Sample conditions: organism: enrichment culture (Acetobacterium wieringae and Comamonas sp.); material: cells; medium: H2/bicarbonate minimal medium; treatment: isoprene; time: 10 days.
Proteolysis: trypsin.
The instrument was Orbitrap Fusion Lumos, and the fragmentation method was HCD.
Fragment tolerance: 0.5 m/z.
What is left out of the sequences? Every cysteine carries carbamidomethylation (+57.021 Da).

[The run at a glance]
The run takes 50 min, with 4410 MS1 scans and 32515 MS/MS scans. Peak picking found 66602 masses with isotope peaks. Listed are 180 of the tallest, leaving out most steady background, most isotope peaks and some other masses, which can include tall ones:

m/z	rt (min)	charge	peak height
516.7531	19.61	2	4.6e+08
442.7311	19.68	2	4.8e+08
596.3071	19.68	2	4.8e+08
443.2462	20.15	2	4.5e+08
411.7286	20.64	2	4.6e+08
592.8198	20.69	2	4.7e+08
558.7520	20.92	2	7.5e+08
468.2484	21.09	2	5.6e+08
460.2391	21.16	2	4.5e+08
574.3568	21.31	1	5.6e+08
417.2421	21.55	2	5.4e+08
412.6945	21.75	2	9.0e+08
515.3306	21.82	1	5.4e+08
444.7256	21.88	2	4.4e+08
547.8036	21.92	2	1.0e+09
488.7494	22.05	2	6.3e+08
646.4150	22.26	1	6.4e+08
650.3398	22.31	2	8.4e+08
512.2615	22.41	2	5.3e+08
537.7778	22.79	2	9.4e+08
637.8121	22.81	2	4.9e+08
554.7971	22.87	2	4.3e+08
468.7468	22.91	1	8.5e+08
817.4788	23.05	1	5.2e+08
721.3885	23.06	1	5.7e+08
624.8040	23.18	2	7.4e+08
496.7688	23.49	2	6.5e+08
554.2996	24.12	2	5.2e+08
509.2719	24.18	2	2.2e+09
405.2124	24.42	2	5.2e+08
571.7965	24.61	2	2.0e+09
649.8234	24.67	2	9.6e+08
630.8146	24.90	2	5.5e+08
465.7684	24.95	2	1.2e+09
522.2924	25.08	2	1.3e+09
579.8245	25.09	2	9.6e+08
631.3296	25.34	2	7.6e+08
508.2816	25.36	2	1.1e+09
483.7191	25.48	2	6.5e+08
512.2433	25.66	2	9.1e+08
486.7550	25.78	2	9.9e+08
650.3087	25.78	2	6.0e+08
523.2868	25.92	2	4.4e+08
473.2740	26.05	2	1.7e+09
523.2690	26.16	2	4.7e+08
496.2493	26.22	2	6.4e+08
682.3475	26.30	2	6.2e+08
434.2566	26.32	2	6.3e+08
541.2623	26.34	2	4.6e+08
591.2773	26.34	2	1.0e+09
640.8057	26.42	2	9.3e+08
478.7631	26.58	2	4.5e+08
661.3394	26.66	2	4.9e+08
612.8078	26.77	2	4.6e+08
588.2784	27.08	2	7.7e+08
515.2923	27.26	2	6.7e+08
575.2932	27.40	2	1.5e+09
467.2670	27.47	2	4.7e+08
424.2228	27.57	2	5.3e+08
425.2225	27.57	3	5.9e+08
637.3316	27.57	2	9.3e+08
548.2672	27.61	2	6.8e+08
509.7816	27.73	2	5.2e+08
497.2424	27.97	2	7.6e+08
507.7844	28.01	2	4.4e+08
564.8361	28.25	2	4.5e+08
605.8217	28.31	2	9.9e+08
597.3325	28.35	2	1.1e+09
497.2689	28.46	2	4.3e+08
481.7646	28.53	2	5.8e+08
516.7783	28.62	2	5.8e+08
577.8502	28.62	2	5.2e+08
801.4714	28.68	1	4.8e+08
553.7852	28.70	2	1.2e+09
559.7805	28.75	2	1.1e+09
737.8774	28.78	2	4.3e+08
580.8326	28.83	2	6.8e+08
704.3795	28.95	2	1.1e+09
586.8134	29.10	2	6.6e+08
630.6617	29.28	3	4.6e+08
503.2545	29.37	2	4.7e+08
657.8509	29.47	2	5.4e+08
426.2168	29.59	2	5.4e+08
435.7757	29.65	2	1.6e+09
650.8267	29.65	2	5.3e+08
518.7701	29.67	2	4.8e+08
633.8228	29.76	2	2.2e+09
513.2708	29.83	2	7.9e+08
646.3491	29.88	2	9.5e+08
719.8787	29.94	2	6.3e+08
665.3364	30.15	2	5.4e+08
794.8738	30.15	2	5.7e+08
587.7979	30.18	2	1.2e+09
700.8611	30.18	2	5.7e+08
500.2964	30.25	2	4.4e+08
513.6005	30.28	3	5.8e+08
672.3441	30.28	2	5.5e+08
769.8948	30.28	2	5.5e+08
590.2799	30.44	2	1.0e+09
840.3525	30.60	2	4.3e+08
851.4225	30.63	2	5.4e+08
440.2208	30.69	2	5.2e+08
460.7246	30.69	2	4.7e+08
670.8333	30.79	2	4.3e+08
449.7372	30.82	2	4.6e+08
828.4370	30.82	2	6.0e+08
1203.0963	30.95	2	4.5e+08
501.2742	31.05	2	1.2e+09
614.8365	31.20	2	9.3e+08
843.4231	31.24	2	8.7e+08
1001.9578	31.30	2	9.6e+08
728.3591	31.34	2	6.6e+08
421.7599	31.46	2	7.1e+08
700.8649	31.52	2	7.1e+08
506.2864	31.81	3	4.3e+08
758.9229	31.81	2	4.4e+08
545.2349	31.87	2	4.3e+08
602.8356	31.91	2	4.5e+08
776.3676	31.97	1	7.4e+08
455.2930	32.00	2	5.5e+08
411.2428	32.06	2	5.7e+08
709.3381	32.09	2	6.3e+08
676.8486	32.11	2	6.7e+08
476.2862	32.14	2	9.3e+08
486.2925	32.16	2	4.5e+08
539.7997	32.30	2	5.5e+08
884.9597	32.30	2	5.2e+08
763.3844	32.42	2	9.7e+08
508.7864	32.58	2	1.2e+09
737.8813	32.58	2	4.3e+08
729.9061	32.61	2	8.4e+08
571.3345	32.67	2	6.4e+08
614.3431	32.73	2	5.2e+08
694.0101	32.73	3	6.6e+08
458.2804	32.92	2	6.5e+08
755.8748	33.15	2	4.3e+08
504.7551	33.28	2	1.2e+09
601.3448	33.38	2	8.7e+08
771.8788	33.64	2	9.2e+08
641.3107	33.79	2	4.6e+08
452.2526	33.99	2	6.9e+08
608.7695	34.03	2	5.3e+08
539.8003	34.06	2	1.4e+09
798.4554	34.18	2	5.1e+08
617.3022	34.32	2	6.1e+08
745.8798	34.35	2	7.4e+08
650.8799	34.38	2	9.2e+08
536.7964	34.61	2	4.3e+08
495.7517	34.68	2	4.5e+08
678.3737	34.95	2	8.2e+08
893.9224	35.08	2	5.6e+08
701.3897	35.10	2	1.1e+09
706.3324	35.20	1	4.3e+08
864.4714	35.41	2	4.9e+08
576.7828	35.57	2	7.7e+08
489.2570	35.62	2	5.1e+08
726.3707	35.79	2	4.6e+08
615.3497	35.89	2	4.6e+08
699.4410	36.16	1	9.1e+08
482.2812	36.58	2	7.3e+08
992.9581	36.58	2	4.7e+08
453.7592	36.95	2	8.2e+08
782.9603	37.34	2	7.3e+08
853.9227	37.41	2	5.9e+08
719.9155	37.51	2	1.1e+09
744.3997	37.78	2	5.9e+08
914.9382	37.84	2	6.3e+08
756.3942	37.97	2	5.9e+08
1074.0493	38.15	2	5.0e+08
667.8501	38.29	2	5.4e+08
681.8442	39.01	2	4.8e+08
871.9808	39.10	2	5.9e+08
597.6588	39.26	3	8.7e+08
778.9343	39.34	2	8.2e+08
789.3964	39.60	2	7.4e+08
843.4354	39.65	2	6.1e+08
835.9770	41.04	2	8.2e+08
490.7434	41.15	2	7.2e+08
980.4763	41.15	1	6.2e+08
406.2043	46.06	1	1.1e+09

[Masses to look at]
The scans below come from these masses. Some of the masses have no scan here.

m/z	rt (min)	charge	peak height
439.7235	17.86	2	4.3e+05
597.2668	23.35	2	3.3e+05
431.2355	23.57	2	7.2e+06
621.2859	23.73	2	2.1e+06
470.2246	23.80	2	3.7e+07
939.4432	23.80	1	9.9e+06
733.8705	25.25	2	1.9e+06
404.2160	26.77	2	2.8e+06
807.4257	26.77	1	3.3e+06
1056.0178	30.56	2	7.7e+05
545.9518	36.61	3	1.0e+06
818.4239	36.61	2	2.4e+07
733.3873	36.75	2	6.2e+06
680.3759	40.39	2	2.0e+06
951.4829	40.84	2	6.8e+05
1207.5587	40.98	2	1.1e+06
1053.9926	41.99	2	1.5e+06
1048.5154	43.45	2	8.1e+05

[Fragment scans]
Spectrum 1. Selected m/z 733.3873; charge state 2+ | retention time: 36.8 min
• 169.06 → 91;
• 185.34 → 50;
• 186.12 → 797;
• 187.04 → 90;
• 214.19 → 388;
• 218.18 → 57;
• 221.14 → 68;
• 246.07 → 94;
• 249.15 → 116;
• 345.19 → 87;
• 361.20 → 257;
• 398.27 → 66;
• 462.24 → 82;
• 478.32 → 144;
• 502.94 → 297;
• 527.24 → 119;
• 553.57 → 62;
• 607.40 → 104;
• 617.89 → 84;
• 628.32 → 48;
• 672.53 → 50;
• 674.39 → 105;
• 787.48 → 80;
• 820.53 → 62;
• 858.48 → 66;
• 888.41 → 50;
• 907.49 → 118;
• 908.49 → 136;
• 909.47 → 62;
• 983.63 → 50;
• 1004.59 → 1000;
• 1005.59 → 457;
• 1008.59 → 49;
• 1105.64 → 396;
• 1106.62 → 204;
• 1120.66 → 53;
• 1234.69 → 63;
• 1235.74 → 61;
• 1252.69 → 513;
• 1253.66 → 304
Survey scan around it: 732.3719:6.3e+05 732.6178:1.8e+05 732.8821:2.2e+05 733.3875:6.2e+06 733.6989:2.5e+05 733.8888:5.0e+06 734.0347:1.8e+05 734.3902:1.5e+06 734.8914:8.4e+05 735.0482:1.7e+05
Best match: NVFTPSNVEFLAK
Estimated confidence: 99%
Alternatives: none found
Ions assigned:
186.12 a2
214.19 b2
218.18 y2
345.19 y6-H2O^2 or y6-NH3^2
361.20 b3
462.24 b4
478.32 y4
502.94 y9^2
553.57 y10^2
607.40 y5
617.89 y11-H2O^2
628.32 b6-H2O
820.53 y7
907.49 y8
1004.59 y9
1005.59 y9 iso1
1105.64 y10
1106.62 y10 iso1
1234.69 y11-H2O
1252.69 y11
1253.66 y11 iso1

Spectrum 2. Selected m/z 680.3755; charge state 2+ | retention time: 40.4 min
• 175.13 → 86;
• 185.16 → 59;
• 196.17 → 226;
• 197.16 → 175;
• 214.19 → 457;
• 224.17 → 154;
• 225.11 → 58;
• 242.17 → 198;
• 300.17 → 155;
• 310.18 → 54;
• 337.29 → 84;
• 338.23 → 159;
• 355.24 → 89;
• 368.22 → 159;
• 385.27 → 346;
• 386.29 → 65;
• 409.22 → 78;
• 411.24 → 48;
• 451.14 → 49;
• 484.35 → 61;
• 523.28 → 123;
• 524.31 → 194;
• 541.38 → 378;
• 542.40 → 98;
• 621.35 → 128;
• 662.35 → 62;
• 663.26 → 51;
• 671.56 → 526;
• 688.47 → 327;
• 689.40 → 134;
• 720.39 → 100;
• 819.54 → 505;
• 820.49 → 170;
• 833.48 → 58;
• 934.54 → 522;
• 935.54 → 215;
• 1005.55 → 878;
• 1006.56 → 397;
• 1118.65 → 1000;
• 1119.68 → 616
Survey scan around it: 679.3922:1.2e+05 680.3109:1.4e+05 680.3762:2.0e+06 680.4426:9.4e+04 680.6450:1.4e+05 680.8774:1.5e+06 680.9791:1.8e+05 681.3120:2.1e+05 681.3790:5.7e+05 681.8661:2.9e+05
Best match: QIIADMFGVPIR
Estimated confidence: 99%
Alternatives: none found
Ions assigned:
175.13 y1
214.19 a2
224.17 b2-H2O
242.17 b2
337.29 b3-H2O
338.23 b3-NH3
355.24 b3
368.22 y3-NH3
385.27 y3
386.29 y3 iso1
409.22 b4-NH3
484.35 y4
523.28 b5-H2O or y5-H2O
524.31 b5-NH3
541.38 y5 or b5
671.56 parent-H2O^2
688.47 y6
689.40 y6 iso1
819.54 y7
820.49 y7 iso1
934.54 y8
935.54 y8 iso1
1005.55 y9
1006.56 y9 iso1
1118.65 y10
1119.68 y10 iso1

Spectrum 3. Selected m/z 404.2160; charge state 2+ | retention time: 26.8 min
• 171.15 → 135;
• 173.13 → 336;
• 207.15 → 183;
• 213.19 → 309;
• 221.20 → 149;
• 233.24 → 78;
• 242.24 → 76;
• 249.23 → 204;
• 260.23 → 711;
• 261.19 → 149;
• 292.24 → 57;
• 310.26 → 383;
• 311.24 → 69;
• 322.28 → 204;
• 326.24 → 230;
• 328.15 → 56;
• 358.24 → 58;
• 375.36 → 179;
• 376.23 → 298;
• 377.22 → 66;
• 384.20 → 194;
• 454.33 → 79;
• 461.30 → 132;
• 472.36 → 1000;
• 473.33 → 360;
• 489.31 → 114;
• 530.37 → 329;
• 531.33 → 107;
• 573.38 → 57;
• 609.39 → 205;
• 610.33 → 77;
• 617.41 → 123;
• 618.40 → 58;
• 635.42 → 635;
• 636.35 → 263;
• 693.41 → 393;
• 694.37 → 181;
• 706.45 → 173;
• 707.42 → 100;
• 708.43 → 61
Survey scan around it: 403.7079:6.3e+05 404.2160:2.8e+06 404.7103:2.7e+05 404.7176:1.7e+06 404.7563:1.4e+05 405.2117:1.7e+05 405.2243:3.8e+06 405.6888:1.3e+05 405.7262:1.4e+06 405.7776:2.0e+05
Best match: TAYPDLK
Estimated confidence: 95%
Alternatives: none found
Ions assigned:
173.13 b2
242.24 y2-H2O
260.23 y2
358.24 y3-NH3
375.36 y3
454.33 y4-H2O
472.36 y4
473.33 y4 iso1
530.37 b5-H2O
531.33 b5-H2O iso1
617.41 y5-H2O
635.42 y5
636.35 y5 iso1
706.45 y6
707.42 y6 iso1

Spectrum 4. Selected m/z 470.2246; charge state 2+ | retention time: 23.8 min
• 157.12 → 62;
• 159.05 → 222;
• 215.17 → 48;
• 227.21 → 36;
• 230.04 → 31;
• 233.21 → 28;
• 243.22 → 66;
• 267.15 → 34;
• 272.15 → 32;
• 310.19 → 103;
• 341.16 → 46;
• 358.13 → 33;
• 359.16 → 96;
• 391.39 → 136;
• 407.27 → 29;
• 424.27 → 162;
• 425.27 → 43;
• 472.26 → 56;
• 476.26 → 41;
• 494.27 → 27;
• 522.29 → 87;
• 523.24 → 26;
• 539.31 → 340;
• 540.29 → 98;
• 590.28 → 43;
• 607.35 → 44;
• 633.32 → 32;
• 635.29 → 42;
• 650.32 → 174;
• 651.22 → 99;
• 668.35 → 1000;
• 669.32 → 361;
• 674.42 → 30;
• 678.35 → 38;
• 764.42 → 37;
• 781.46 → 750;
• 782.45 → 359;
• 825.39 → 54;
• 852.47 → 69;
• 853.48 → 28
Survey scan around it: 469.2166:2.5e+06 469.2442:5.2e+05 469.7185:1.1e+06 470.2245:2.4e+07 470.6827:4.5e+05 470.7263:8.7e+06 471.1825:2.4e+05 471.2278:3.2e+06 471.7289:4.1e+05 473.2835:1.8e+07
Best match: SAIEDNYK
Estimated confidence: 99%
Alternatives: none found
Ions assigned:
159.05 b2
272.15 b3
310.19 y2
391.39 y6^2
407.27 y3-NH3
424.27 y3
425.27 y3 iso1
522.29 y4-NH3
523.24 y4-NH3 iso1
539.31 y4
540.29 y4 iso1
650.32 y5-H2O
668.35 y5
669.32 y5 iso1
764.42 y6-NH3
781.46 y6
782.45 y6 iso1
852.47 y7
853.48 y7 iso1

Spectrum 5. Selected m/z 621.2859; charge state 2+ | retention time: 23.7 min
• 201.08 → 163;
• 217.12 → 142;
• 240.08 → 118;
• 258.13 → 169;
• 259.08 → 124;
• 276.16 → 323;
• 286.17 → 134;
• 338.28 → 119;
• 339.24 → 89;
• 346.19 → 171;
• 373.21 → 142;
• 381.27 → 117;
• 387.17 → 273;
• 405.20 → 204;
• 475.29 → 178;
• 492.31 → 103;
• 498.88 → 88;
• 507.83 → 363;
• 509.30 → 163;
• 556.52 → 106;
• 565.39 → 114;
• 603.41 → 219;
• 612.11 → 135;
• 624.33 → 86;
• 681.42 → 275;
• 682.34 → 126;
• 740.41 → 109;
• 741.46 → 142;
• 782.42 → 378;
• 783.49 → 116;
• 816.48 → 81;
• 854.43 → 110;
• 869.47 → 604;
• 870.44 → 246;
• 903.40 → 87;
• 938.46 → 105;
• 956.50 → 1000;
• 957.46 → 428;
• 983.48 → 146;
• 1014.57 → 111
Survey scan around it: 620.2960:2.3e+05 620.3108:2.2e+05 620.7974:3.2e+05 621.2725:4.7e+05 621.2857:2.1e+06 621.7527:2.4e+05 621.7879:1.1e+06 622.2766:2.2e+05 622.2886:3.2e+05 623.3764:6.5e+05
Best match: GDISSTGDQYAK
Estimated confidence: 99%
Alternatives: none found
Ions assigned:
258.13 a3
286.17 b3
373.21 b4
381.27 y3
492.31 y4-NH3
509.30 y4
624.33 y5
681.42 y6
682.34 y6 iso1
782.42 y7
783.49 y7 iso1
869.47 y8
870.44 y8 iso1
938.46 y9-H2O
956.50 y9
957.46 y9 iso1

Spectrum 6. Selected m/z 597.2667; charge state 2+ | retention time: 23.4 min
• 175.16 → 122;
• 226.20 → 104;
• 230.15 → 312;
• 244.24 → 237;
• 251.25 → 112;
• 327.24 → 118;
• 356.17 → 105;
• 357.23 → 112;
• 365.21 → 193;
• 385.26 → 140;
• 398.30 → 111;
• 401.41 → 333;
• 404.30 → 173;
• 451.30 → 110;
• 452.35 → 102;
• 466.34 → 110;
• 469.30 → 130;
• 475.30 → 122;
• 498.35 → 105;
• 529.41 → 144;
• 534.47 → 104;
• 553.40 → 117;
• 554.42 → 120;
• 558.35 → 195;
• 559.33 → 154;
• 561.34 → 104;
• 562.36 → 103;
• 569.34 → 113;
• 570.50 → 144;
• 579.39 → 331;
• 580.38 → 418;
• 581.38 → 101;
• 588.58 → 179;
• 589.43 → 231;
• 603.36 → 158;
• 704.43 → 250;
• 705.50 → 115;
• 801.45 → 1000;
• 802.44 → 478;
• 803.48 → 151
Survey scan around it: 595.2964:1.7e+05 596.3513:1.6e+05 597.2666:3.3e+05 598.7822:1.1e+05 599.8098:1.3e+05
Best match: GGDYPTQACPK
Estimated confidence: 99%
Alternatives: none found
Ions assigned:
226.20 y2-H2O
230.15 b3
244.24 y2
365.21 a4
401.41 y7^2
404.30 y3
475.30 y4
588.58 parent-H2O^2
603.36 y5
704.43 y6
705.50 y6 iso1
801.45 y7
802.44 y7 iso1

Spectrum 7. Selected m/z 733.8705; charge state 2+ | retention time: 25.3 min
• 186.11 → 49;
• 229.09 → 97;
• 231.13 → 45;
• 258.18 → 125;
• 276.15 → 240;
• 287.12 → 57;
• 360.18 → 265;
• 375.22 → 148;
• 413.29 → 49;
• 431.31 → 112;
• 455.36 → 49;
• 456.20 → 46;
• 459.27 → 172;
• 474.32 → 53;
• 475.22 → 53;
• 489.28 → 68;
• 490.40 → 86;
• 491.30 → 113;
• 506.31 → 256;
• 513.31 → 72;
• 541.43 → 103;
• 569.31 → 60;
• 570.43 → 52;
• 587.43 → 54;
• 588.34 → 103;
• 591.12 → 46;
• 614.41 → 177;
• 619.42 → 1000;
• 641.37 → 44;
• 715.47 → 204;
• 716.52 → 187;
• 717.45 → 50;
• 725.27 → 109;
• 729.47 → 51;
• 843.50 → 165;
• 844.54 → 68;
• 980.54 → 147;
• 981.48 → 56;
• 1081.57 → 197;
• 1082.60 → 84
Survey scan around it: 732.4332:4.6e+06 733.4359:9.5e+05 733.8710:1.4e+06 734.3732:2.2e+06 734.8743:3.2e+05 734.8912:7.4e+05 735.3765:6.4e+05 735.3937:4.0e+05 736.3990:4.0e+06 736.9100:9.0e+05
Best match: GQTVTHNDTPQIR
Estimated confidence: 99%
Alternatives: none found
Ions assigned:
186.11 b2
287.12 b3
413.29 y7-H2O^2
459.27 a5
513.31 y4
541.43 y9^2
591.12 y10^2
614.41 y5
641.37 y11^2
729.47 y6
843.50 y7
844.54 y7 iso1
980.54 y8
981.48 y8 iso1
1081.57 y9
1082.60 y9 iso1

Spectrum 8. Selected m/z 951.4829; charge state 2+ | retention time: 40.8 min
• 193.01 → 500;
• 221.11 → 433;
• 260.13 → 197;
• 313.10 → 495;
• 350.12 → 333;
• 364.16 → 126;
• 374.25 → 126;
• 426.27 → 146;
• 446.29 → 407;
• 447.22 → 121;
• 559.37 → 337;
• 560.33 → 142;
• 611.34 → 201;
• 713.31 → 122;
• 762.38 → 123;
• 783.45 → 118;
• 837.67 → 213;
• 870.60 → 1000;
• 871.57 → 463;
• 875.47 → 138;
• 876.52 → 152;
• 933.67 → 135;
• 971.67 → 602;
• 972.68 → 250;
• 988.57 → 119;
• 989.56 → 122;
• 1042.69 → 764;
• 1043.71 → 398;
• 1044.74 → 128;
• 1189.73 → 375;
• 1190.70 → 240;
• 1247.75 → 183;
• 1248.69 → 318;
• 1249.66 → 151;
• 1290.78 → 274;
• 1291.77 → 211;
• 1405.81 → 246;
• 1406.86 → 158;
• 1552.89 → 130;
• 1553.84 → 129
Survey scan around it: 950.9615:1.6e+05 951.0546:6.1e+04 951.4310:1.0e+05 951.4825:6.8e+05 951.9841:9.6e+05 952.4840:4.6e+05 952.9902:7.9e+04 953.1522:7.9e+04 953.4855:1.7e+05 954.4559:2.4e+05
Best match: GYEFDTFATPTIIGEIK
Estimated confidence: 99%
Alternatives: none found
Ions assigned:
193.01 a2
221.11 b2
260.13 y2
350.12 b3
446.29 y4
447.22 y4 iso1
559.37 y5
560.33 y5 iso1
713.31 b6
870.60 y8
871.57 y8 iso1
971.67 y9
972.68 y9 iso1
1042.69 y10
1043.71 y10 iso1
1189.73 y11
1190.70 y11 iso1
1290.78 y12
1291.77 y12 iso1
1405.81 y13
1406.86 y13 iso1
1552.89 y14
1553.84 y14 iso1

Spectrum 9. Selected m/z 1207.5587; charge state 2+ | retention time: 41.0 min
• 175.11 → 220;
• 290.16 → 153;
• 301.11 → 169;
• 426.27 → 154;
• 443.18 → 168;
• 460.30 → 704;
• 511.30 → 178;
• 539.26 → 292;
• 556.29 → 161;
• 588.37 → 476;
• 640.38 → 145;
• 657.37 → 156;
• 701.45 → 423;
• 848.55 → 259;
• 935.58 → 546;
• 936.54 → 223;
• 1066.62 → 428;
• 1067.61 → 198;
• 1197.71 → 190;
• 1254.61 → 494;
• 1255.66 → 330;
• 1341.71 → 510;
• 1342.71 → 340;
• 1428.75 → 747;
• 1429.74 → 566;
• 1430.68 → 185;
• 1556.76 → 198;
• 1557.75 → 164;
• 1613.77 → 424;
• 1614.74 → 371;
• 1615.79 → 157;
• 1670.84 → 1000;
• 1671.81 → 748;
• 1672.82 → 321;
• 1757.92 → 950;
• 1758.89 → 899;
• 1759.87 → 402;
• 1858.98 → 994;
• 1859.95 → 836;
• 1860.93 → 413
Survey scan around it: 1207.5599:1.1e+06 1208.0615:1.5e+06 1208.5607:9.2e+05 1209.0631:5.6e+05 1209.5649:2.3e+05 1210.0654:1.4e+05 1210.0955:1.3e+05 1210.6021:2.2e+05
Best match: AANEGLTSGGQSSGMMSFLQGLDR
Estimated confidence: 99%
Alternatives: none found
Ions assigned:
175.11 y1
290.16 y2
426.27 b5-NH3
443.18 b5
460.30 y4
539.26 b6-NH3
556.29 b6
588.37 y5
640.38 b7-NH3
657.37 b7
701.45 y6
848.55 y7
935.58 y8
936.54 y8 iso1
1066.62 y9
1067.61 y9 iso1
1197.71 y10
1254.61 y11
1255.66 y11 iso1
1341.71 y12
1342.71 y12 iso1
1428.75 y13
1429.74 y13 iso1
1556.76 y14
1557.75 y14 iso1
1613.77 y15
1614.74 y15 iso1
1670.84 y16
1671.81 y16 iso1
1757.92 y17
1758.89 y17 iso1
1858.98 y18
1859.95 y18 iso1

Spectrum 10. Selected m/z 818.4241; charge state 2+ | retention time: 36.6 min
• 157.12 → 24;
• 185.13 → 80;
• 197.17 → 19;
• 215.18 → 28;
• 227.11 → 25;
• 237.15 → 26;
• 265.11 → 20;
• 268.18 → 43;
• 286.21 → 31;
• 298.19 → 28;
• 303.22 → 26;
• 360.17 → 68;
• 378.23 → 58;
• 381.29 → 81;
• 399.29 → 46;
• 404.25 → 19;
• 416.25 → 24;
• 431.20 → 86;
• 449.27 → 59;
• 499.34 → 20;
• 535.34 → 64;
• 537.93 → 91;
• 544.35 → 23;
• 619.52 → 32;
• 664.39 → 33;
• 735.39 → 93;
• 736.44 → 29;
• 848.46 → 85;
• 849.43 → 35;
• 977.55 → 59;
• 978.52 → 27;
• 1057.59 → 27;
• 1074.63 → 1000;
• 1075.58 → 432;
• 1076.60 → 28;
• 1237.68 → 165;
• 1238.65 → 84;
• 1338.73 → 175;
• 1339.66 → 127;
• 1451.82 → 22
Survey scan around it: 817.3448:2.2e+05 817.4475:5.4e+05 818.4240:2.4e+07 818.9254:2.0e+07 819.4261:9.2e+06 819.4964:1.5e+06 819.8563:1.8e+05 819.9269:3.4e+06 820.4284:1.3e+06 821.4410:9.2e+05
Best match: LAITYPEIAEMQTR
Estimated confidence: 98%
Alternatives: none found
Ions assigned:
185.13 b2
298.19 b3
381.29 b4-H2O
399.29 b4
404.25 y3
535.34 y4
537.93 y9^2
544.35 b5-H2O
619.52 y10^2
664.39 y5
735.39 y6
736.44 y6 iso1
848.46 y7
849.43 y7 iso1
977.55 y8
978.52 y8 iso1
1057.59 y9-NH3
1074.63 y9
1075.58 y9 iso1
1237.68 y10
1238.65 y10 iso1
1338.73 y11
1339.66 y11 iso1
1451.82 y12

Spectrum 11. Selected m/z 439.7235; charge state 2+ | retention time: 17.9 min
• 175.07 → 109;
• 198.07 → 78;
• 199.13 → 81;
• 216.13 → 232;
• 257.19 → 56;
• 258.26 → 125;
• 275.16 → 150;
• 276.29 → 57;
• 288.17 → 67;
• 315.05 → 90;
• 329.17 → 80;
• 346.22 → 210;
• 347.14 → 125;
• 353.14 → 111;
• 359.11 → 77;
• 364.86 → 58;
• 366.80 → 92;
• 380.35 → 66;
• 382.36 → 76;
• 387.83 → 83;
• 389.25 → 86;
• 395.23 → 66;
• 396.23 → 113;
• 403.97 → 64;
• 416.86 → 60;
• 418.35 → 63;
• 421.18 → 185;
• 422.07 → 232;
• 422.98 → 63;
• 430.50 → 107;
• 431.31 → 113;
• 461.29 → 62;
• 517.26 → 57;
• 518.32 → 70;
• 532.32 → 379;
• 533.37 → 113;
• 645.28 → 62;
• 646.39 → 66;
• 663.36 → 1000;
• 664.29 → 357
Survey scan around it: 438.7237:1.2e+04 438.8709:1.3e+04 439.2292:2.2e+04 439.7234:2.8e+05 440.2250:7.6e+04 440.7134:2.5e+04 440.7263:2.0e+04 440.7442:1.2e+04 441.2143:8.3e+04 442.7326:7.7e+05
Best match: SKMADAQK
Estimated confidence: 99%
Alternatives: none found
Ions assigned:
198.07 b2-H2O
199.13 b2-NH3
216.13 b2
257.19 y2-H2O
275.16 y2
346.22 y3
347.14 b3
366.80 b7^2
396.23 y7^2
418.35 b4
461.29 y4
532.32 y5
533.37 y5 iso1
645.28 y6-H2O
646.39 y6-NH3
663.36 y6
664.29 y6 iso1

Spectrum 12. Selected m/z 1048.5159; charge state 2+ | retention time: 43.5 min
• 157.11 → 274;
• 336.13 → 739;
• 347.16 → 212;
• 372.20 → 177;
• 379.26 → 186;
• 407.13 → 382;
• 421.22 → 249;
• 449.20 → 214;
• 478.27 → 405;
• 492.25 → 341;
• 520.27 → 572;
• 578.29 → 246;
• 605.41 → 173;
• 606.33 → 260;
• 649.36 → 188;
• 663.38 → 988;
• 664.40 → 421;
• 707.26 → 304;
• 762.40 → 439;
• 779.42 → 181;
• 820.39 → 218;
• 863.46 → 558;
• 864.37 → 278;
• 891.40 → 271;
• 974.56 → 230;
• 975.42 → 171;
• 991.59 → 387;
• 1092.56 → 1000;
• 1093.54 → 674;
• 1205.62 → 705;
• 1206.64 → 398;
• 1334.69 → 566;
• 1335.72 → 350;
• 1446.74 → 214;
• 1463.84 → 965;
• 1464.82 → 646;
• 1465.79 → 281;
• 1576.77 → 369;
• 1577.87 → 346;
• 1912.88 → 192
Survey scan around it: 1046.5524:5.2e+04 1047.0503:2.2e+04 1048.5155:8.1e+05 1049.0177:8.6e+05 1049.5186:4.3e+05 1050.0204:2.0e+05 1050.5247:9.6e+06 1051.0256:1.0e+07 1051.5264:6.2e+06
Best match: AIN(+0.98)GYIEEITQTVGQMAEK
Estimated confidence: 90%
Alternatives: none found
Ions assigned:
157.11 a2
347.16 y3
478.27 y4
492.25 a5
520.27 b5
605.41 a6
606.33 y5
663.38 y6
664.40 y6 iso1
762.40 y7 or b7
863.46 y8
864.37 y8 iso1
891.40 b8
974.56 y9-NH3
975.42 y9-NH3 iso1
991.59 y9
1092.56 y10
1093.54 y10 iso1
1205.62 y11
1206.64 y11 iso1
1334.69 y12
1335.72 y12 iso1
1446.74 y13-NH3
1463.84 y13
1464.82 y13 iso1
1576.77 y14
1577.87 y14 iso1

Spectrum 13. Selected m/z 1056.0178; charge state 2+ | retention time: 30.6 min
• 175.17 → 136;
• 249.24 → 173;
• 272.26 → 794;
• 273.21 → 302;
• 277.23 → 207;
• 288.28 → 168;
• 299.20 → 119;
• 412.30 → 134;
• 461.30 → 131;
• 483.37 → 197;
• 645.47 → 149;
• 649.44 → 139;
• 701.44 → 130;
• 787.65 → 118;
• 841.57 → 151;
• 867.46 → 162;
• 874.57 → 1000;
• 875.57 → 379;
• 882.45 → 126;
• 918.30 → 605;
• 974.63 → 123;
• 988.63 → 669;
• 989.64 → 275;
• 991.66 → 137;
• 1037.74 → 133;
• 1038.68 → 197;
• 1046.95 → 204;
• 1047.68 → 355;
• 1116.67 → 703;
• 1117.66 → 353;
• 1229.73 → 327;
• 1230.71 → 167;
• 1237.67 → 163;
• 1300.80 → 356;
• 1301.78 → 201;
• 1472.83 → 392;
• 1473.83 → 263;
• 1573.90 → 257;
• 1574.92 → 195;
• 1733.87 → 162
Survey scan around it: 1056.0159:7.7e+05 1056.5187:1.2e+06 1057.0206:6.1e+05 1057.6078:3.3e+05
Best match: YLTCTGDAIKNPQTMEIR
Estimated confidence: 99%
Alternatives: none found
Ions assigned:
175.17 y1
249.24 a2
277.23 b2
288.28 y2
649.44 y5
787.65 y14^2
867.46 y15^2
874.57 y7
875.57 y7 iso1
882.45 b8
918.30 y16^2
974.63 y17^2
988.63 y8
989.64 y8 iso1
1046.95 parent-H2O^2
1116.67 y9
1117.66 y9 iso1
1229.73 y10
1230.71 y10 iso1
1237.67 b11
1300.80 y11
1301.78 y11 iso1
1472.83 y13
1473.83 y13 iso1
1573.90 y14
1574.92 y14 iso1
1733.87 y15

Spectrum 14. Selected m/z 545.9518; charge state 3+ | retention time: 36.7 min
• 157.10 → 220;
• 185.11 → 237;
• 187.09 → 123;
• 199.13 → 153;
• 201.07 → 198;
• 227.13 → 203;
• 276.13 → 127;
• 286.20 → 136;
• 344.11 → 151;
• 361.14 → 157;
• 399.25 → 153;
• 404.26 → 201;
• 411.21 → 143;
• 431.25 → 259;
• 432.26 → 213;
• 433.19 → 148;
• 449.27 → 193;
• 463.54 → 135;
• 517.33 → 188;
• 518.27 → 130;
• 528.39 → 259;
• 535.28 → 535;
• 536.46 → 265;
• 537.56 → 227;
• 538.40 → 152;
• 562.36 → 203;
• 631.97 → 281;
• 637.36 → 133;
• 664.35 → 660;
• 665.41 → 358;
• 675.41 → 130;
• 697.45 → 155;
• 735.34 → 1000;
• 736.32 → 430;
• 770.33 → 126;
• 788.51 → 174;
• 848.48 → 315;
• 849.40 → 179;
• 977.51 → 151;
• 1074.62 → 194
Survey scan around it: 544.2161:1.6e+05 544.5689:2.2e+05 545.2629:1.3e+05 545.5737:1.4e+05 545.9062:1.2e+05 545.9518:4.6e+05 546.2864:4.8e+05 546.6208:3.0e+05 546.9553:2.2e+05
Same neutral mass as scan 10, in a different charge state and at about the same time. Shared peaks include scan 10's b4, y3, y4, y5, y6, y7, y8 and y9.
Best match: LAITYPEIAEMQTR
Estimated confidence: 99%
Alternatives: none found
Ions assigned:
157.10 y1-H2O or a2
185.11 b2
276.13 y2
399.25 b4
404.26 y3
517.33 y4-H2O
535.28 y4
562.36 b5
664.35 y5
665.41 y5 iso1
735.34 y6
736.32 y6 iso1
788.51 b7
848.48 y7
849.40 y7 iso1
977.51 y8
1074.62 y9

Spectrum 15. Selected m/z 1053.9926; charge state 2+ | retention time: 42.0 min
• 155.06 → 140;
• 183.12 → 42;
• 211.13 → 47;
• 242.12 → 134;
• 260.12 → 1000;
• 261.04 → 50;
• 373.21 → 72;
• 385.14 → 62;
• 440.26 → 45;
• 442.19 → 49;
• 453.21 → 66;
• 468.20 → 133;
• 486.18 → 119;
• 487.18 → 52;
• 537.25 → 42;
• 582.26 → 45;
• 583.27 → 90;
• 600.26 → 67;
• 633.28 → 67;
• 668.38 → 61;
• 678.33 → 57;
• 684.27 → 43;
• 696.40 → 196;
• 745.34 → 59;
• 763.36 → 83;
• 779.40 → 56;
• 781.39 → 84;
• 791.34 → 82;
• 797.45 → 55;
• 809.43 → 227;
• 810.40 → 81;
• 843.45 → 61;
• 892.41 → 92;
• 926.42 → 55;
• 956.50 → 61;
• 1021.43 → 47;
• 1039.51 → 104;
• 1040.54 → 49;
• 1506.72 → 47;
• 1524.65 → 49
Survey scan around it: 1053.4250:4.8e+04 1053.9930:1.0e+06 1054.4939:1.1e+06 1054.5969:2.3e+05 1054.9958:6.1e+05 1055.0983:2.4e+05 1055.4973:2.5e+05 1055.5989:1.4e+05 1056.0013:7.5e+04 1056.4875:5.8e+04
Best match: ELLDEYEFPGDDTPIIPGS
Estimated confidence: 99%
Alternatives: none found
Ions assigned:
242.12 y3-H2O
260.12 y3
373.21 y4
453.21 b4-H2O
468.20 y5-H2O
486.18 y5
487.18 y5 iso1
582.26 b5-H2O
583.27 y6
600.26 b5
684.27 y7
745.34 b6-H2O
763.36 b6
781.39 y8-H2O
892.41 b7
1021.43 b8-H2O
1039.51 b8
1040.54 b8 iso1
1506.72 b13-H2O
1524.65 b13

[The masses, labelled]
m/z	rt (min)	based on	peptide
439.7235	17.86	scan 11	SKMADAQK
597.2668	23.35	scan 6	GGDYPTQACPK
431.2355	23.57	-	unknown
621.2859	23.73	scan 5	GDISSTGDQYAK
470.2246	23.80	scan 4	SAIEDNYK
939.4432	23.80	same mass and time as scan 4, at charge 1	SAIEDNYK
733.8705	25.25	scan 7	GQTVTHNDTPQIR
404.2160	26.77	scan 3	TAYPDLK
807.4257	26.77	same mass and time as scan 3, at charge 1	TAYPDLK
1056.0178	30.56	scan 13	YLTCTGDAIKNPQTMEIR
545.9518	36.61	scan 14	LAITYPEIAEMQTR
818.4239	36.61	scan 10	LAITYPEIAEMQTR
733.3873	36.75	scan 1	NVFTPSNVEFLAK
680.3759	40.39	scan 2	QIIADMFGVPIR
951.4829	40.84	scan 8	GYEFDTFATPTIIGEIK
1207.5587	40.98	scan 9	AANEGLTSGGQSSGMMSFLQGLDR
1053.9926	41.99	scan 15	ELLDEYEFPGDDTPIIPGS
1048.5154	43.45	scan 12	AIN(+0.98)GYIEEITQTVGQMAEK